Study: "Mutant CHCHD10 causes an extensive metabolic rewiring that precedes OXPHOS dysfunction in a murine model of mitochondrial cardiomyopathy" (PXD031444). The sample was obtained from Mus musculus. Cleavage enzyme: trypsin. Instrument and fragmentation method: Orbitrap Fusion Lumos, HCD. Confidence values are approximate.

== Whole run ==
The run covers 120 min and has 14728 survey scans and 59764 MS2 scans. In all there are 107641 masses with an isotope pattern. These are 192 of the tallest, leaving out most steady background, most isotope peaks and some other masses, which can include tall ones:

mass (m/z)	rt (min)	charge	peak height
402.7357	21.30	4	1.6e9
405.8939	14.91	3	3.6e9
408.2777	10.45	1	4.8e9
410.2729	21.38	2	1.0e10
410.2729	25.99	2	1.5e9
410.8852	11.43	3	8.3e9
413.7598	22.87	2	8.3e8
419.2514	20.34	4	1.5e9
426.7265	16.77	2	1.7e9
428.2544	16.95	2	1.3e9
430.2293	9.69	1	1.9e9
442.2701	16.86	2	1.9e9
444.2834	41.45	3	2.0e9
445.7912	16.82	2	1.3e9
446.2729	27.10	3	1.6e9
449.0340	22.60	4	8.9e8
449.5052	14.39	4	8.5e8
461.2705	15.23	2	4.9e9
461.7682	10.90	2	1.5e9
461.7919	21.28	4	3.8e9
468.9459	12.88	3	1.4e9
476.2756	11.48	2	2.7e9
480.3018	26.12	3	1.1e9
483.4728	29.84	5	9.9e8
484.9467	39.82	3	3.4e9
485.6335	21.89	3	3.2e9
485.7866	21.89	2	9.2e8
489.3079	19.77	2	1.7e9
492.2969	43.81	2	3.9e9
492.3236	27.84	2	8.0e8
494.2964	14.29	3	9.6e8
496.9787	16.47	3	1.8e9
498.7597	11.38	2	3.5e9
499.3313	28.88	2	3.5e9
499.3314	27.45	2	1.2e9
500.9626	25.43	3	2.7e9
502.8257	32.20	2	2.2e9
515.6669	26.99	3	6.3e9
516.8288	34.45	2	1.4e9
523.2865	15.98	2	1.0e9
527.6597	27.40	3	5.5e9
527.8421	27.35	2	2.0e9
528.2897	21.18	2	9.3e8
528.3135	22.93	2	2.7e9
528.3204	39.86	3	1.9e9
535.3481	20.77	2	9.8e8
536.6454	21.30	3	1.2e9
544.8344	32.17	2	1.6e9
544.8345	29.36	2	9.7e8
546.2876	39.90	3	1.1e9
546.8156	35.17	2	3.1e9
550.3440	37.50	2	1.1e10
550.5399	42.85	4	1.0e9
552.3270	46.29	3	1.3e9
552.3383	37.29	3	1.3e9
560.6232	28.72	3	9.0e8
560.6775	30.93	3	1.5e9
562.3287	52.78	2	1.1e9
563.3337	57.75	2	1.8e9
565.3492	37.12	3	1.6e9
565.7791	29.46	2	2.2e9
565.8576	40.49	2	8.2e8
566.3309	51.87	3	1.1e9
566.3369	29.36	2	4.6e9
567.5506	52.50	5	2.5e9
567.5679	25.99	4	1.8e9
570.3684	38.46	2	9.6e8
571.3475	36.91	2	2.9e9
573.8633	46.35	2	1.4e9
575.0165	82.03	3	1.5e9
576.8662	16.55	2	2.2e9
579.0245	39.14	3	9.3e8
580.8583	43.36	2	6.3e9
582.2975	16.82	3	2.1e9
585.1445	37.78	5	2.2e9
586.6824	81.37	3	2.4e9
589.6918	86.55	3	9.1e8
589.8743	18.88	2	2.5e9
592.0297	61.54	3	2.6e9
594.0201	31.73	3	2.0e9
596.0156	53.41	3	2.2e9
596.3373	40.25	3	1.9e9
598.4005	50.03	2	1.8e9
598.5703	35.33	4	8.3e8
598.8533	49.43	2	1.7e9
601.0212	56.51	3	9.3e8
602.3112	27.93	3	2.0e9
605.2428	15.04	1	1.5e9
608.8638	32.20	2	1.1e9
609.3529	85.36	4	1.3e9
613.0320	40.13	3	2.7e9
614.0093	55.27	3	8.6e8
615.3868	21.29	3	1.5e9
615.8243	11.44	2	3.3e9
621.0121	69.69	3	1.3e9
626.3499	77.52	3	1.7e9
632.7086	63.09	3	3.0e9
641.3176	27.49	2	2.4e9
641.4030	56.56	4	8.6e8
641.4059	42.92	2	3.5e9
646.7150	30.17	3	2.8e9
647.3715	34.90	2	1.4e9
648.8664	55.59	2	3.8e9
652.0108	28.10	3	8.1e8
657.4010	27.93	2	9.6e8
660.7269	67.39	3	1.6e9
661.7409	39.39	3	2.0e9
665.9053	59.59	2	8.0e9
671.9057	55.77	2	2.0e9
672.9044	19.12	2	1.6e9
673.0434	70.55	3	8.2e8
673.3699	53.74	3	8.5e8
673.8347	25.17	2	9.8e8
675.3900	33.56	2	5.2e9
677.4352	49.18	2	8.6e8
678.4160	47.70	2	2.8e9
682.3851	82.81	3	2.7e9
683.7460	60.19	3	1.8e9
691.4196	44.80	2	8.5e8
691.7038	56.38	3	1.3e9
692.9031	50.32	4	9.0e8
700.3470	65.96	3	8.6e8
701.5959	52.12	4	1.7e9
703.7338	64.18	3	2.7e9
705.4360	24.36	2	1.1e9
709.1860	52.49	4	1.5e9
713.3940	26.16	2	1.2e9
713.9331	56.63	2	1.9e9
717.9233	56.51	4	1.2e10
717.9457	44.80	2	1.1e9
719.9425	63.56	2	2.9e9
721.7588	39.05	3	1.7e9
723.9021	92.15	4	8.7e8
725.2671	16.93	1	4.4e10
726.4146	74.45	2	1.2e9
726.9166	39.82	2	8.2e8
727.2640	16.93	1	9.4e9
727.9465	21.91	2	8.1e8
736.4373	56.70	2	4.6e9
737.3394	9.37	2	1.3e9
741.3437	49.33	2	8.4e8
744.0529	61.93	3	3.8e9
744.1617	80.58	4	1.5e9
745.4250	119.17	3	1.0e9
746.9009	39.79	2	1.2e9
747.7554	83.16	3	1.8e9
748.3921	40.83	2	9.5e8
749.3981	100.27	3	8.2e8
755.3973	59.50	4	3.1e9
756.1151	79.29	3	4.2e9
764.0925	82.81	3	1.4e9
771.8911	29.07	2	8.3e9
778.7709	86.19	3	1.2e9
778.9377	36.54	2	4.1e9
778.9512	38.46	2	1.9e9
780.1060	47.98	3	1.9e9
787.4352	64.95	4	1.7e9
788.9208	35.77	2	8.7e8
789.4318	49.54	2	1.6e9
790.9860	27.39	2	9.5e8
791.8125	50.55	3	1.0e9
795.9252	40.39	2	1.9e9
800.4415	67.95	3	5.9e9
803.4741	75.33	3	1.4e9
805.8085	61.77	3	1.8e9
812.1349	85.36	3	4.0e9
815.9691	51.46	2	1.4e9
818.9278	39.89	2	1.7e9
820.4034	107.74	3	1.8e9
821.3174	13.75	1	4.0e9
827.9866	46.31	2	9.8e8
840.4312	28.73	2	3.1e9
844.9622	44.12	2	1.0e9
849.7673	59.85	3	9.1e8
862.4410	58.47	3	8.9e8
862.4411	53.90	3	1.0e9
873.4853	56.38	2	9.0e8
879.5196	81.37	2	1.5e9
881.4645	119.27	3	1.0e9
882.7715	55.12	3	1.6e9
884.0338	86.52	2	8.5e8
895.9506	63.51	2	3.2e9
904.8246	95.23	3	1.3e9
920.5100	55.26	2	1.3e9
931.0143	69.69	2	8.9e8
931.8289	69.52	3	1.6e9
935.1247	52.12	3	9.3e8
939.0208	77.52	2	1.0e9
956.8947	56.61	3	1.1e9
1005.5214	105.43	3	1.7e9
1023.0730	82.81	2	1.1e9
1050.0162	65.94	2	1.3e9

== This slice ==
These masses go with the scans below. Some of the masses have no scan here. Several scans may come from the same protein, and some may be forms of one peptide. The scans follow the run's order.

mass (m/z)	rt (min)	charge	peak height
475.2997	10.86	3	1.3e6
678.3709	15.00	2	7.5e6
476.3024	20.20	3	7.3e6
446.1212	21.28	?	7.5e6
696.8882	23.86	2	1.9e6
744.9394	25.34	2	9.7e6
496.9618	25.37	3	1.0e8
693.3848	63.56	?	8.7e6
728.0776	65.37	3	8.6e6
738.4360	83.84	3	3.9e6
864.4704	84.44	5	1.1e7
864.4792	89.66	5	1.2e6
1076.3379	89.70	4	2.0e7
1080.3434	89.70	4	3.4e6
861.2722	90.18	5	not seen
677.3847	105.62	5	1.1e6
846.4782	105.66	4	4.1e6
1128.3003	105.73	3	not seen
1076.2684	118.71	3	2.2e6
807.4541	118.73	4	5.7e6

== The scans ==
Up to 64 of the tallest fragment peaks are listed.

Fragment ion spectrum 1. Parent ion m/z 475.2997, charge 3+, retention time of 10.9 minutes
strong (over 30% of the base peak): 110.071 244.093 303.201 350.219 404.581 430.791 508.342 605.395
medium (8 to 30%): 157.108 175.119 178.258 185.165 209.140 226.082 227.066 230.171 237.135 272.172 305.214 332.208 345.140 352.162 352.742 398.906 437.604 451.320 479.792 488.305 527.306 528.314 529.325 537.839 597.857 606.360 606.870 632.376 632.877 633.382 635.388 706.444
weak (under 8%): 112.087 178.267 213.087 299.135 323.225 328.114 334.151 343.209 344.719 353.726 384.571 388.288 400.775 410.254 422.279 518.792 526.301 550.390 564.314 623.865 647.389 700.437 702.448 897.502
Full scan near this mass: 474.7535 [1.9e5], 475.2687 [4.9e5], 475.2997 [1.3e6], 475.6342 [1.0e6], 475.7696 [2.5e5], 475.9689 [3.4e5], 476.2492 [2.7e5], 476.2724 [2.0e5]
Labelled peaks:
y7+++: 404.581
immonium H: 110.071
b3: 350.219
y4++: 430.791
a2: 185.165
y7-NH3++: 597.857
y6++: 537.839
internal-HVD: 352.162
y6-NH3++: 529.325
y8+++: 437.604
y2: 272.172
y5-NH3++: 479.792
y5++: 488.305
y1: 175.119
tag ion: 305.214
b3-H2O: 332.208
y1-H2O: 157.108
y4-NH3++: 422.279
b5: 564.314
immonium R-NH3: 112.087
y8-NH3++: 647.389
ID: LVHVDK(tmtpro)RPR, confident

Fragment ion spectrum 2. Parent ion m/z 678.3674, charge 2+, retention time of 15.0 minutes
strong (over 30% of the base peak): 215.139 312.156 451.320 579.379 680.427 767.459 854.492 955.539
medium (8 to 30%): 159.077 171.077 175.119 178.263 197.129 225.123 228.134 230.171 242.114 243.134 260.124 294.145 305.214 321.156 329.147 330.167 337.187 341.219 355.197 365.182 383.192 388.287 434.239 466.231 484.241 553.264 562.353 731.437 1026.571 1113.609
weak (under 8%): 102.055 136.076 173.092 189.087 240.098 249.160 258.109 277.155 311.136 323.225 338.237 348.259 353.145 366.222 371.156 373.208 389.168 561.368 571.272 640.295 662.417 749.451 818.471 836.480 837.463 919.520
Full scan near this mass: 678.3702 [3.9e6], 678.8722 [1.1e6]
Labelled peaks:
y1: 451.320
y4: 767.459
y5: 854.492
y2: 579.379
y3: 680.427
y6: 955.539
a2: 215.139
b3-H2O: 312.156
internal-SAT-H2O: 242.114
y2-NH3: 562.353
b2: 243.134
internal-SAT: 260.124
b2-H2O: 225.123
b4-H2O: 383.192
tag ion: 305.214
internal-SA: 159.077
y8: 1113.609
b3: 330.167
b5-H2O: 484.241
y7: 1026.571
internal-TS-H2O: 171.077
internal-AT: 173.092
y4-H2O: 749.451
a1: 102.055
y2-H2O: 561.368
y5-H2O: 836.480
b6-H2O: 571.272
y3-H2O: 662.417
internal-TS: 189.087
y5-NH3: 837.463
internal-LSAT: 373.208
ID: ELSATSSTQK(tmtpro), probable

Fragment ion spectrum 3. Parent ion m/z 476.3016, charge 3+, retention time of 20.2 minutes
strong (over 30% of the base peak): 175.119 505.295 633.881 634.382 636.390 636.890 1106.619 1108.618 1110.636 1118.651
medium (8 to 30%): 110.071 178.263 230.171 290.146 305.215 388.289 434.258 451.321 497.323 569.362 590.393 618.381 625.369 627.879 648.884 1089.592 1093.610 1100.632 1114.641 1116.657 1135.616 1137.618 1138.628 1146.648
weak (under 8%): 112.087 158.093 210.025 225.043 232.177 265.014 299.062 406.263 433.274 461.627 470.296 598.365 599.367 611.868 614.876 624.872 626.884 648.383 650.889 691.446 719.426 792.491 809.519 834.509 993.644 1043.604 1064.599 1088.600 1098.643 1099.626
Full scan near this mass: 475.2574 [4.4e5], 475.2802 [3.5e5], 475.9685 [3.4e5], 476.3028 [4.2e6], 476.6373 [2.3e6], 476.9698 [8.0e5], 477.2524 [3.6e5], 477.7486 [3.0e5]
Labelled peaks:
y1: 175.119
b2: 505.295
b1: 434.258
y6++: 497.323
b3: 618.381
tag ion: 305.215
b4: 719.426
y4-NH3: 792.491
y3-NH3: 691.446
y6: 993.644
y4: 809.519
y1-NH3: 158.093
a1: 406.263
immonium R-NH3: 112.087
p-H2O+++: 470.296
ID: (tmtpro)-EAITTK(tmtpro)R, confident

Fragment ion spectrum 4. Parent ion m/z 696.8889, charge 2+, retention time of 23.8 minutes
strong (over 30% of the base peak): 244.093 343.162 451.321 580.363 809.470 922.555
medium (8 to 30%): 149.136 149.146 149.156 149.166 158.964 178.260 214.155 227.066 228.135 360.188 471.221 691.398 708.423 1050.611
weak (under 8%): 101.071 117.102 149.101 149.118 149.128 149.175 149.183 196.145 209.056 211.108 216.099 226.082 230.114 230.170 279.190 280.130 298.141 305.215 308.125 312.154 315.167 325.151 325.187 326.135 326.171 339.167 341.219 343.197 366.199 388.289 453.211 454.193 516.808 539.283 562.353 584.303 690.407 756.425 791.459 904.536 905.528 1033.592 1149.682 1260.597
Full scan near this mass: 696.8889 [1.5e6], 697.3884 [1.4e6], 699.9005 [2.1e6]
Labelled peaks:
b2: 244.093
y4: 809.470
y1: 451.321
y2: 580.363
b3: 343.162
y5: 922.555
y3: 708.423
internal-QV: 228.135
b4: 471.221
y3-NH3: 691.398
b2-NH3: 227.066
y6: 1050.611
y6-NH3: 1033.592
b2-H2O: 226.082
internal-QIT-H2O: 325.187
tag ion: 305.215
b4-NH3: 454.193
y2-H2O: 562.353
b3-H2O: 325.151
y3-H2O: 690.407
y6-H2O++: 516.808
b5: 584.303
y4-H2O: 791.459
internal-VQI: 341.219
y5-NH3: 905.528
a2: 216.099
internal-QIT: 343.197
y5-H2O: 904.536
immonium Q: 101.071
b4-H2O: 453.211
internal-TQ: 230.114
b3-NH3: 326.135
y7: 1149.682
a3: 315.167
ID: DQVQITQEK(tmtpro), confident

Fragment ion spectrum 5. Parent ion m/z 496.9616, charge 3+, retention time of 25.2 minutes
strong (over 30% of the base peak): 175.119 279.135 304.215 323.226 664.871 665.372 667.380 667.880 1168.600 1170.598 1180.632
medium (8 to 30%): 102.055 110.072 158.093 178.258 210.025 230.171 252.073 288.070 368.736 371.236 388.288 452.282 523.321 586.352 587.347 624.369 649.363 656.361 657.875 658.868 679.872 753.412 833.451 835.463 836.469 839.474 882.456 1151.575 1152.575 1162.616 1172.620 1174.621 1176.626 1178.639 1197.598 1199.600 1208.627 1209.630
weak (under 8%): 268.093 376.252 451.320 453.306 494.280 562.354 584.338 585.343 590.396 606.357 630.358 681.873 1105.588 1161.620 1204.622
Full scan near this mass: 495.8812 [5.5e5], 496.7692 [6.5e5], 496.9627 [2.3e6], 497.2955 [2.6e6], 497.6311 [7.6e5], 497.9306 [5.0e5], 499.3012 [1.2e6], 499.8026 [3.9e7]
Labelled peaks:
y1: 175.119
y2++: 304.215
b1: 452.282
b2: 523.321
b5: 882.456
b4: 753.412
b3: 624.369
y3++: 368.736
immonium E: 102.055
y1-NH3: 158.093
b6-NH3++: 649.363
b3-H2O: 606.357
y2-NH3: 590.396
ID: (tmtpro)-FATEEK(tmtpro)R, confident

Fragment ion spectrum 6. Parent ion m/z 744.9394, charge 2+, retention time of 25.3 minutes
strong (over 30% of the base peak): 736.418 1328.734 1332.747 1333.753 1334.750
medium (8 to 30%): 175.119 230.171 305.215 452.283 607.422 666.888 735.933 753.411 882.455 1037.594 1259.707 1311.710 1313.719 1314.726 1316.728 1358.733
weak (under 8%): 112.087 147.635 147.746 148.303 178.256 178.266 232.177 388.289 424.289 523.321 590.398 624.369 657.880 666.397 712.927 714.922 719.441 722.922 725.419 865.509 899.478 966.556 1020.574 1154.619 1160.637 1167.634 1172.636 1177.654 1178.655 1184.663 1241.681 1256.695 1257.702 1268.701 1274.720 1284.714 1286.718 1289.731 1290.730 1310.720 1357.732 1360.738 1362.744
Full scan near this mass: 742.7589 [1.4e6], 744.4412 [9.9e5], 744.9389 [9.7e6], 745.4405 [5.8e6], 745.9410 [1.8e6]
Same neutral mass as scan 5, in a different charge state and at about the same time. Recurring here: scan 5's b1, b2, b3, b4, b5 and y1.
Labelled peaks:
p-NH3++: 736.418
y2: 607.422
y6: 1037.594
y1: 175.119
b1: 452.283
b5: 882.455
p-H2O++: 735.933
tag ion: 305.215
b4: 753.411
y5: 966.556
a1: 424.289
b2: 523.321
b3: 624.369
y2-NH3: 590.398
y4: 865.509
y6-NH3: 1020.574
b6++: 657.880
y3-NH3: 719.441
immonium R-NH3: 112.087
a4: 725.419
ID: (tmtpro)-FATEEK(tmtpro)R, confident

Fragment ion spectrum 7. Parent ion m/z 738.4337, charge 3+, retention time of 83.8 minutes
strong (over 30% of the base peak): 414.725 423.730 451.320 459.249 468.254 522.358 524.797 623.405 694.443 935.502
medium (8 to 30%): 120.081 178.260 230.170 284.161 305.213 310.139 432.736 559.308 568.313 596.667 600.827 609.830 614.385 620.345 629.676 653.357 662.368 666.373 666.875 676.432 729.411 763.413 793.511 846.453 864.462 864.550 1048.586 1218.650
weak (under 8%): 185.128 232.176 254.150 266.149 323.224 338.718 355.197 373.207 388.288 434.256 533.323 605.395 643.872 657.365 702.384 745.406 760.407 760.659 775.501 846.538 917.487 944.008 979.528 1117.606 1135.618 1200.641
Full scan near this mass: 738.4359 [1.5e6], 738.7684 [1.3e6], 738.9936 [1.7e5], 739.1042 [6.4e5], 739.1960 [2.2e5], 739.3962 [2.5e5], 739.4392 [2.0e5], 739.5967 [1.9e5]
Labelled peaks:
y1: 451.320
b6: 935.502
y3: 623.405
y2: 522.358
y4: 694.443
b7: 1048.586
y5: 793.511
b9-H2O: 1218.650
y6: 864.550
b5: 864.462
b3: 662.368
b5-H2O: 846.453
b4: 763.413
y4-H2O: 676.432
tag ion: 305.213
b2: 533.323
internal-TALS: 373.207
b6-H2O: 917.487
b8-H2O: 1117.606
b4-H2O: 745.406
y5-H2O: 775.501
b1: 434.256
b8: 1135.618
internal-AL: 185.128
y6-H2O: 846.538
y4-H2O++: 338.718
y3-H2O: 605.395
ID: (tmtpro)-EVETTALSTIAVATAK(tmtpro), confident

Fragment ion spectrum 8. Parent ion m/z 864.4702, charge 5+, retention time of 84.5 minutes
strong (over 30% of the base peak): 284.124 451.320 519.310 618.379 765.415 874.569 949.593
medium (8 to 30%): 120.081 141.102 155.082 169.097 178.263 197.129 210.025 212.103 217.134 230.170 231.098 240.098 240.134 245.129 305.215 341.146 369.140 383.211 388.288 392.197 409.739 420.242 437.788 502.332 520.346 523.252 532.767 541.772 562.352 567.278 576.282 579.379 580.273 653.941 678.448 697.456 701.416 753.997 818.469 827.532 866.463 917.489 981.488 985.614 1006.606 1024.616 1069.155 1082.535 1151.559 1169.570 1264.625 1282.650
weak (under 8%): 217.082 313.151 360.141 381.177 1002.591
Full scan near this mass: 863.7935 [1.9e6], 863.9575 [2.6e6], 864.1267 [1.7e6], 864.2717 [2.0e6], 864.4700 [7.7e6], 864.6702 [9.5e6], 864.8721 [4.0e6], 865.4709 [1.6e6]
Labelled peaks:
y5: 874.569
b3: 618.379
y11++: 949.593
internal-PGE: 284.124
y1: 451.320
b4: 765.415
b2: 519.310
y3: 678.448
y2: 579.379
y7++: 697.456
internal-PF: 245.129
internal-PFF: 392.197
tag ion: 305.215
internal-PA: 169.097
b8-H2O: 1151.559
internal-GPGE: 341.146
internal-PAA: 240.134
internal-GP: 155.082
b6: 981.488
internal-PF-CO: 217.134
b1: 420.242
internal-PFFISK(tmtpro): 1024.616
b8: 1169.570
y8++: 753.997
internal-TE: 231.098
b7: 1082.535
immonium F: 120.081
y9++: 827.532
y6++: 653.941
y14++: 1069.155
b5: 866.463
b9: 1282.650
internal-GPG: 212.103
y2-NH3: 562.352
b6-CH4SO: 917.489
internal-PV: 197.129
b4-CH4SO: 701.416
y5++: 437.788
internal-PA-CO: 141.102
internal-PGEPAA: 523.252
internal-TEE: 360.141
internal-TD: 217.082
internal-PGEP: 381.177
ID: (tmtpro)-DVVM(ox)TDTSITEEQAGPGEPAAPFFISK(tmtpro)PVVQK(tmtpro) with an M+1 precursor, probable

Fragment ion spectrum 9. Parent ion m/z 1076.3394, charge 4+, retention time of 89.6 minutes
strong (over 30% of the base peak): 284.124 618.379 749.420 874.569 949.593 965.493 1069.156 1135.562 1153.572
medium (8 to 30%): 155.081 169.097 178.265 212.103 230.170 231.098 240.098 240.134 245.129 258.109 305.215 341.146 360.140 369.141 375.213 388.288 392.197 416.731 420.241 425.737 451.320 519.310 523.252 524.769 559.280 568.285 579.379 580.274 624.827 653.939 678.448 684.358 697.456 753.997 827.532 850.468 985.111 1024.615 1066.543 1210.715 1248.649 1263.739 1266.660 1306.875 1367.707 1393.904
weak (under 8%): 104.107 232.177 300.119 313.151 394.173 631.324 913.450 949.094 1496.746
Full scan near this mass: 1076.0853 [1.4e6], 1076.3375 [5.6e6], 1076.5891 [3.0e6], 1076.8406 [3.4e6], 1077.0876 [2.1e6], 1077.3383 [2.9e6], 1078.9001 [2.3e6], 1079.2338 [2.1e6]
Labelled peaks:
y5: 874.569
b3: 618.379
y11++: 949.593
b4: 749.420
y14++: 1069.156
b8-H2O: 1135.562
b6: 965.493
internal-PGE: 284.124
b8: 1153.572
b2: 519.310
y1: 451.320
b9-H2O: 1248.649
b7: 1066.543
y2: 579.379
internal-PFFISK(tmtpro): 1024.615
y7++: 697.456
y3: 678.448
y12++: 985.111
internal-TE: 231.098
b5: 850.468
internal-GP: 155.081
b1: 420.241
y7: 1393.904
internal-GPGE: 341.146
b9: 1266.660
internal-PAA: 240.134
internal-PFF: 392.197
tag ion: 305.215
internal-PA: 169.097
internal-PGEPAA: 523.252
y9++: 827.532
y17++: 1210.715
internal-TEE: 360.140
internal-EQ-H2O: 240.098
internal-GPG: 212.103
internal-PF: 245.129
y8++: 753.997
b10: 1367.707
y6++: 653.939
internal-EQ: 258.109
y6: 1306.875
internal-PAAPFF: 631.324
b11: 1496.746
ID: (tmtpro)-DVVMTDTSITEEQAGPGEPAAPFFISK(tmtpro)PVVQK(tmtpro) with an M+1 precursor, confident

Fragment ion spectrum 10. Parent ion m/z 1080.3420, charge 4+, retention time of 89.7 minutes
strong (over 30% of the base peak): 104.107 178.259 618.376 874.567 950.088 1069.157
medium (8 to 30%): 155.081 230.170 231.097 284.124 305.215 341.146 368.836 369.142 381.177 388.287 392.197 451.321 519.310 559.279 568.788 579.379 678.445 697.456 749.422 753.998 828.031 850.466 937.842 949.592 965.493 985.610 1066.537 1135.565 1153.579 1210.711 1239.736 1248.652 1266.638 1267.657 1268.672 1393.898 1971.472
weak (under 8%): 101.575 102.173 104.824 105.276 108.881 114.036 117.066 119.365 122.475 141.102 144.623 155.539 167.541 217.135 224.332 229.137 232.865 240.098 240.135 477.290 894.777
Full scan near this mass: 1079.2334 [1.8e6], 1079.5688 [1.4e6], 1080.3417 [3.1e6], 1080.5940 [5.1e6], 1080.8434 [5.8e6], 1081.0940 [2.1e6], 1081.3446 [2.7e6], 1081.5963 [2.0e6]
Labelled peaks:
y5: 874.567
b3: 618.376
y14++: 1069.157
y11++ isotope: 950.088
internal-GEP: 284.124
b8-H2O: 1135.565
y11++: 949.592
b4: 749.422
y1: 451.321
b6: 965.493
y2: 579.379
b8: 1153.579
internal-TE: 231.097
y3: 678.445
b9-H2O: 1248.652
y7++: 697.456
b7: 1066.537
y7: 1393.898
b2: 519.310
tag ion: 305.215
b5: 850.466
y8++: 753.998
internal-PFF: 392.197
internal-PAA: 240.135
ID: (tmtpro)-DVVMTDTSITEEQAGP(ox)GEPAAPFFISK(tmtpro)PVVQK(tmtpro) with an M+1 precursor, confident

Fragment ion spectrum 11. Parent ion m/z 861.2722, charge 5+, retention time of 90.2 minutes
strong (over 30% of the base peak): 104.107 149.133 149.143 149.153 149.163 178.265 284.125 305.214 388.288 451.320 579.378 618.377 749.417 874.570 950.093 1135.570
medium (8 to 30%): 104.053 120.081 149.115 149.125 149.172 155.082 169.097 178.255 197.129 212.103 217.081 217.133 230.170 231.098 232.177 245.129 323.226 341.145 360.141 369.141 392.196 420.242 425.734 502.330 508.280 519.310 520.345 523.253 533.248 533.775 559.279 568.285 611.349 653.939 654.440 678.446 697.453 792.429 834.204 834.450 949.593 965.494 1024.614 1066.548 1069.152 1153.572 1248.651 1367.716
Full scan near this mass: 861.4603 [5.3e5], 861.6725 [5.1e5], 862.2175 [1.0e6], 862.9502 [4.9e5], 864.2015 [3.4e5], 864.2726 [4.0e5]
Labelled peaks:
y5: 874.570
b3: 618.377
y1: 451.320
b4: 749.417
y11++ isotope: 950.093
y2: 579.378
tag ion: 305.214
b8-H2O: 1135.570
internal-PGE: 284.125
y11++: 949.593
y3: 678.446
immonium F: 120.081
b2: 519.310
b6: 965.494
internal-PFF: 392.196
b8: 1153.572
y14++: 1069.152
internal-GPGE: 341.145
b1: 420.242
internal-TEE: 360.141
b7: 1066.548
internal-PGEPAA: 523.253
b9-H2O: 1248.651
b10: 1367.716
immonium M: 104.053
y7++: 697.453
internal-GPG: 212.103
y6++ isotope: 654.440
y6++: 653.939
internal-PFFISK(tmtpro): 1024.614
ID: (tmtpro)-DVVMTDTSITEEQAGPGEPAAPFFISK(tmtpro)PVVQK(tmtpro) with an M+1 precursor, confident

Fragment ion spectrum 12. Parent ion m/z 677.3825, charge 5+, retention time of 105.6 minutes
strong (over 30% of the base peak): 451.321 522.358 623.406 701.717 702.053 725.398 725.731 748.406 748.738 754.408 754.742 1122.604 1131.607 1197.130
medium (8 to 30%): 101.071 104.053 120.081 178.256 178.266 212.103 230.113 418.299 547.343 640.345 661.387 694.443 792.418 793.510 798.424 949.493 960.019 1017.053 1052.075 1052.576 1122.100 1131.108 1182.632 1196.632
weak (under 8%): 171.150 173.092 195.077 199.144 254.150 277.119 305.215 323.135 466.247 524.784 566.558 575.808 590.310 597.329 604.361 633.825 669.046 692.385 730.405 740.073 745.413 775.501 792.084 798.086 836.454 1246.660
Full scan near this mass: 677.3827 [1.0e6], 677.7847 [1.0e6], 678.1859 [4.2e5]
Labelled peaks:
b16+++ isotope: 725.731
b17+++ isotope: 754.742
y1: 451.321
b15+++ isotope: 702.053
b17+++: 754.408
y2: 522.358
b16+++: 725.398
b15+++: 701.717
b17-NH3++: 1122.604
b17++ isotope: 1131.607
y3: 623.406
b18++ isotope: 1197.130
y4: 694.443
b17-H2O++: 1122.100
immonium M: 104.053
b13+++: 640.345
b17++: 1131.108
internal-AAS-H2O: 212.103
b15++ isotope: 1052.576
b13++: 960.019
b18++: 1196.632
b18+++ isotope: 798.424
b15++: 1052.075
immonium Q: 101.071
y5: 793.510
internal-AAS: 230.113
b12+++: 597.329
tag ion: 305.215
y5-H2O: 775.501
b18+++: 798.086
ID: (tmtpro)-RITQETIRQETEEIAASMVVVATAK(tmtpro), probable

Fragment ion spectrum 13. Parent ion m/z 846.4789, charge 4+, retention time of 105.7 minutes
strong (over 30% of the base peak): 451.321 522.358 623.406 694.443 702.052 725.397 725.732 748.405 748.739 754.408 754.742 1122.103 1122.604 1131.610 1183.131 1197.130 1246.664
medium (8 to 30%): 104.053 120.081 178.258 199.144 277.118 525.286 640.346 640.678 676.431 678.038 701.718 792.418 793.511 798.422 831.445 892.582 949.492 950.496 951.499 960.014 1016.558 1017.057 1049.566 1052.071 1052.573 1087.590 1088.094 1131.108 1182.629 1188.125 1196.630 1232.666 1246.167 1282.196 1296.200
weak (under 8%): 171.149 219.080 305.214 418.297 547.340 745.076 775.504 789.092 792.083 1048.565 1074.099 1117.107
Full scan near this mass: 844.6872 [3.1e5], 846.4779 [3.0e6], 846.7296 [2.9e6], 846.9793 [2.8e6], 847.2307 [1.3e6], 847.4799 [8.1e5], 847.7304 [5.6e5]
Same neutral mass as scan 12, in a different charge state and at about the same time. The peaks in common include that scan's b17++, b17+++, b18++, y1, y2, y3, y4 and y5.
Labelled peaks:
b17+++ isotope: 754.742
b18++ isotope: 1197.130
b17-NH3++: 1122.604
b16+++ isotope: 725.732
y1: 451.321
y3: 623.406
y4: 694.443
b15+++ isotope: 702.052
b17++ isotope: 1131.610
y2: 522.358
b17+++: 754.408
b16+++: 725.397
b17-H2O++: 1122.103
b15+++: 701.718
b17++: 1131.108
y5: 793.511
b18++: 1196.630
b13-NH3++: 951.499
b14+++: 678.038
b15++ isotope: 1052.573
immonium M: 104.053
b16++ isotope: 1088.094
b13+++ isotope: 640.678
b13++: 960.014
b14++ isotope: 1017.057
b15++: 1052.071
b19++: 1246.167
b13+++: 640.346
y6: 892.582
y4-H2O: 676.431
b18-NH3++: 1188.125
b16++: 1087.590
internal-VV: 199.144
y21-NH3++: 1282.196
b14++: 1016.558
internal-VV-CO: 171.149
internal-SM: 219.080
y5-H2O: 775.504
tag ion: 305.214
ID: (tmtpro)-RITQETIRQETEEIAASMVVVATAK(tmtpro), confident

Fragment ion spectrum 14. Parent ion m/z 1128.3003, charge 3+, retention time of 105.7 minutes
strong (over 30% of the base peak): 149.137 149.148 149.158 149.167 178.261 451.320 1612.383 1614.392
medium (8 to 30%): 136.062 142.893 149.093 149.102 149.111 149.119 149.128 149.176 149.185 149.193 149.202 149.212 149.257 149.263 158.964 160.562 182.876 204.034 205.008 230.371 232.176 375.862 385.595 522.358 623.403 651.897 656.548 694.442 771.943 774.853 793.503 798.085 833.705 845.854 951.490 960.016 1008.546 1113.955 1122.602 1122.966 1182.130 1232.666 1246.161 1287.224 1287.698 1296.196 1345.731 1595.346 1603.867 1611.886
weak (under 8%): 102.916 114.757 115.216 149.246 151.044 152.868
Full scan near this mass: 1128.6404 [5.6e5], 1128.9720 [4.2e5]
Same neutral mass as scan 12, at another charge and at about the same time. Shared peaks include scan 12's b13++, y1, y2, y3, y4 and y5.
Labelled peaks:
y1: 451.320
y4: 694.442
y2: 522.358
b17-NH3++: 1122.602
b19++: 1246.161
y5: 793.503
y22-H2O++: 1345.731
b13++: 960.016
y3: 623.403
b10-NH3++: 771.943
b8++: 651.897
b13-NH3++: 951.490
ID: (tmtpro)-RITQETIRQETEEIAASMVVVATAK(tmtpro), probable

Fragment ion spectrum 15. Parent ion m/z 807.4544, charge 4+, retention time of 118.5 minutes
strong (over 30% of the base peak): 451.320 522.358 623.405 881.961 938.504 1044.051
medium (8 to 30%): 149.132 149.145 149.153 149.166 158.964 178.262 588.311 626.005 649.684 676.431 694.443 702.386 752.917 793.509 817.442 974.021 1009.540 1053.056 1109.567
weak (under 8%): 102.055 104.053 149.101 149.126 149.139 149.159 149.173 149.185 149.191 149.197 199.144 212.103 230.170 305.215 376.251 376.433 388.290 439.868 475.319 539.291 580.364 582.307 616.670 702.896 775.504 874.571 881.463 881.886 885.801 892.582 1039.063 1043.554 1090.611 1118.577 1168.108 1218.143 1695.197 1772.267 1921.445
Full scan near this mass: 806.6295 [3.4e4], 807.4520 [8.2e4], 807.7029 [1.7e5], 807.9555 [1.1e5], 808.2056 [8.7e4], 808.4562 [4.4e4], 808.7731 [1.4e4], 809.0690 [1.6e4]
Compared with scan 12, this peptide measures about 156.09 Da lighter. Shared peaks include that scan's y1, y2, y3, y4 and y5. Shifted by that mass, divided by the ion's charge: that scan's b13++ to 881.961 (b12++ here), b15++ to 974.021 (b14++ here), b17++ to 1053.056 (b16++ here), b18++ to 1118.577 (b17++ here).
Labelled peaks:
b12++: 881.961
b16-H2O++: 1044.051
y1: 451.320
b13++: 938.504
y3: 623.405
y2: 522.358
b14++: 974.021
b16++: 1053.056
b15++: 1009.540
y4: 694.443
b11++: 817.442
b17-H2O++: 1109.567
y5: 793.509
y4-H2O: 676.431
b10++: 752.917
immonium M: 104.053
b18++: 1168.108
b17++: 1118.577
y6: 892.582
y5-H2O: 775.504
internal-VV: 199.144
y6-H2O: 874.571
tag ion: 305.215
immonium E: 102.055
ID: (tmtpro)-ITQETIRQETEEIAASMVVVATAK(tmtpro), confident

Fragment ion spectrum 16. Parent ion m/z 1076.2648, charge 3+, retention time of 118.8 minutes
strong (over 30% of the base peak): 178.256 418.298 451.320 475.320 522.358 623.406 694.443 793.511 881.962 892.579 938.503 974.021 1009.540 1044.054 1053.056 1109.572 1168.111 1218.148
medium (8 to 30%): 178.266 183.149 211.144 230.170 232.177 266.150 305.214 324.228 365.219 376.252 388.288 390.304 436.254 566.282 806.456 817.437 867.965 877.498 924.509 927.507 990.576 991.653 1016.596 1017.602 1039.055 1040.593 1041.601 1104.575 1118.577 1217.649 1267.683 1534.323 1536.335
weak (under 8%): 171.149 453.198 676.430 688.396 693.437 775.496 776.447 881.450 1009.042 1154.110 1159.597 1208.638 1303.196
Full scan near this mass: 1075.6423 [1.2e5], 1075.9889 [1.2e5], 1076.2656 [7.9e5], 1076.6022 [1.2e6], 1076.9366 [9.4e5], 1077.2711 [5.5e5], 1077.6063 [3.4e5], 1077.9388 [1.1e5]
Same neutral mass as scan 15, at another charge and at about the same time. Shared peaks include that scan's b17++, b18++, y1, y2, y3, y4, y5 and y6.
Labelled peaks:
b16++: 1053.056
y4: 694.443
b15++: 1009.540
y1: 451.320
y3: 623.406
b12++: 881.962
b14++: 974.021
b13++: 938.503
y2: 522.358
b17-H2O++: 1109.572
y5: 793.511
b16-H2O++: 1044.054
b18++: 1168.111
y6: 892.579
b19++ isotope: 1218.148
b1: 418.298
tag ion: 305.214
b19++: 1217.649
y7: 991.653
b11++: 817.437
b17++: 1118.577
a1: 390.304
b6: 990.576
b5: 877.498
b4: 776.447
b18-NH3++: 1159.597
b19-H2O++: 1208.638
y4-H2O: 676.430
y5-H2O: 775.496
ID: (tmtpro)-ITQETIRQETEEIAASMVVVATAK(tmtpro), confident
Likely also present: (tmtpro)-AVPPEEIPPAVAPSIPLLLPLPEEK(tmtpro) [z=3] - b2 475.320, y4 806.456, b6 927.507, y6 1016.596, b7 1040.593

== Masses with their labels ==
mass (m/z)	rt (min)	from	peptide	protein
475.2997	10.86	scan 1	LVHVDK(tmtpro)RPR	Ttn
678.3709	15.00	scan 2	ELSATSSTQK(tmtpro)	Ttn
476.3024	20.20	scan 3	(tmtpro)-EAITTK(tmtpro)R	Ttn
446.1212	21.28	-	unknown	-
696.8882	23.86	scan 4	DQVQITQEK(tmtpro)	Ttn
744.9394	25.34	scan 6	(tmtpro)-FATEEK(tmtpro)R	Ttn
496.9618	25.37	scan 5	(tmtpro)-FATEEK(tmtpro)R	Ttn
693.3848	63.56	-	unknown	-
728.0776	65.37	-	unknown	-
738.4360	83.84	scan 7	(tmtpro)-EVETTALSTIAVATAK(tmtpro)	Ttn
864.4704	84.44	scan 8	(tmtpro)-DVVM(ox)TDTSITEEQAGPGEPAAPFFISK(tmtpro)PVVQK(tmtpro) with an M+1 precursor	Ttn
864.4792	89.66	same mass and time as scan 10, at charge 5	(tmtpro)-DVVMTDTSITEEQAGP(ox)GEPAAPFFISK(tmtpro)PVVQK(tmtpro) with an M+1 precursor	Ttn
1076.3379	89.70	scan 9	(tmtpro)-DVVMTDTSITEEQAGPGEPAAPFFISK(tmtpro)PVVQK(tmtpro) with an M+1 precursor	Ttn
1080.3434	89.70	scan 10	(tmtpro)-DVVMTDTSITEEQAGP(ox)GEPAAPFFISK(tmtpro)PVVQK(tmtpro) with an M+1 precursor	Ttn
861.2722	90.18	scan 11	(tmtpro)-DVVMTDTSITEEQAGPGEPAAPFFISK(tmtpro)PVVQK(tmtpro) with an M+1 precursor	Ttn
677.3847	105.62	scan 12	(tmtpro)-RITQETIRQETEEIAASMVVVATAK(tmtpro)	Ttn
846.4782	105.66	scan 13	(tmtpro)-RITQETIRQETEEIAASMVVVATAK(tmtpro)	Ttn
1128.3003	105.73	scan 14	(tmtpro)-RITQETIRQETEEIAASMVVVATAK(tmtpro)	Ttn
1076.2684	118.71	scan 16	(tmtpro)-ITQETIRQETEEIAASMVVVATAK(tmtpro)	Ttn
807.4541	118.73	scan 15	(tmtpro)-ITQETIRQETEEIAASMVVVATAK(tmtpro)	Ttn

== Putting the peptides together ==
- Scans 1, 2, 3, 4, 5, 6, 7, 8, 9, 10, 11, 12, 13, 14, 15 and 16: 9 peptides of Titin (Ttn, A2ASS6). These scans cover residues 550-574, 632-647, 651-666, 803-811, 846-855, 1051-1057 and 1063-1094 of its 35213 residues.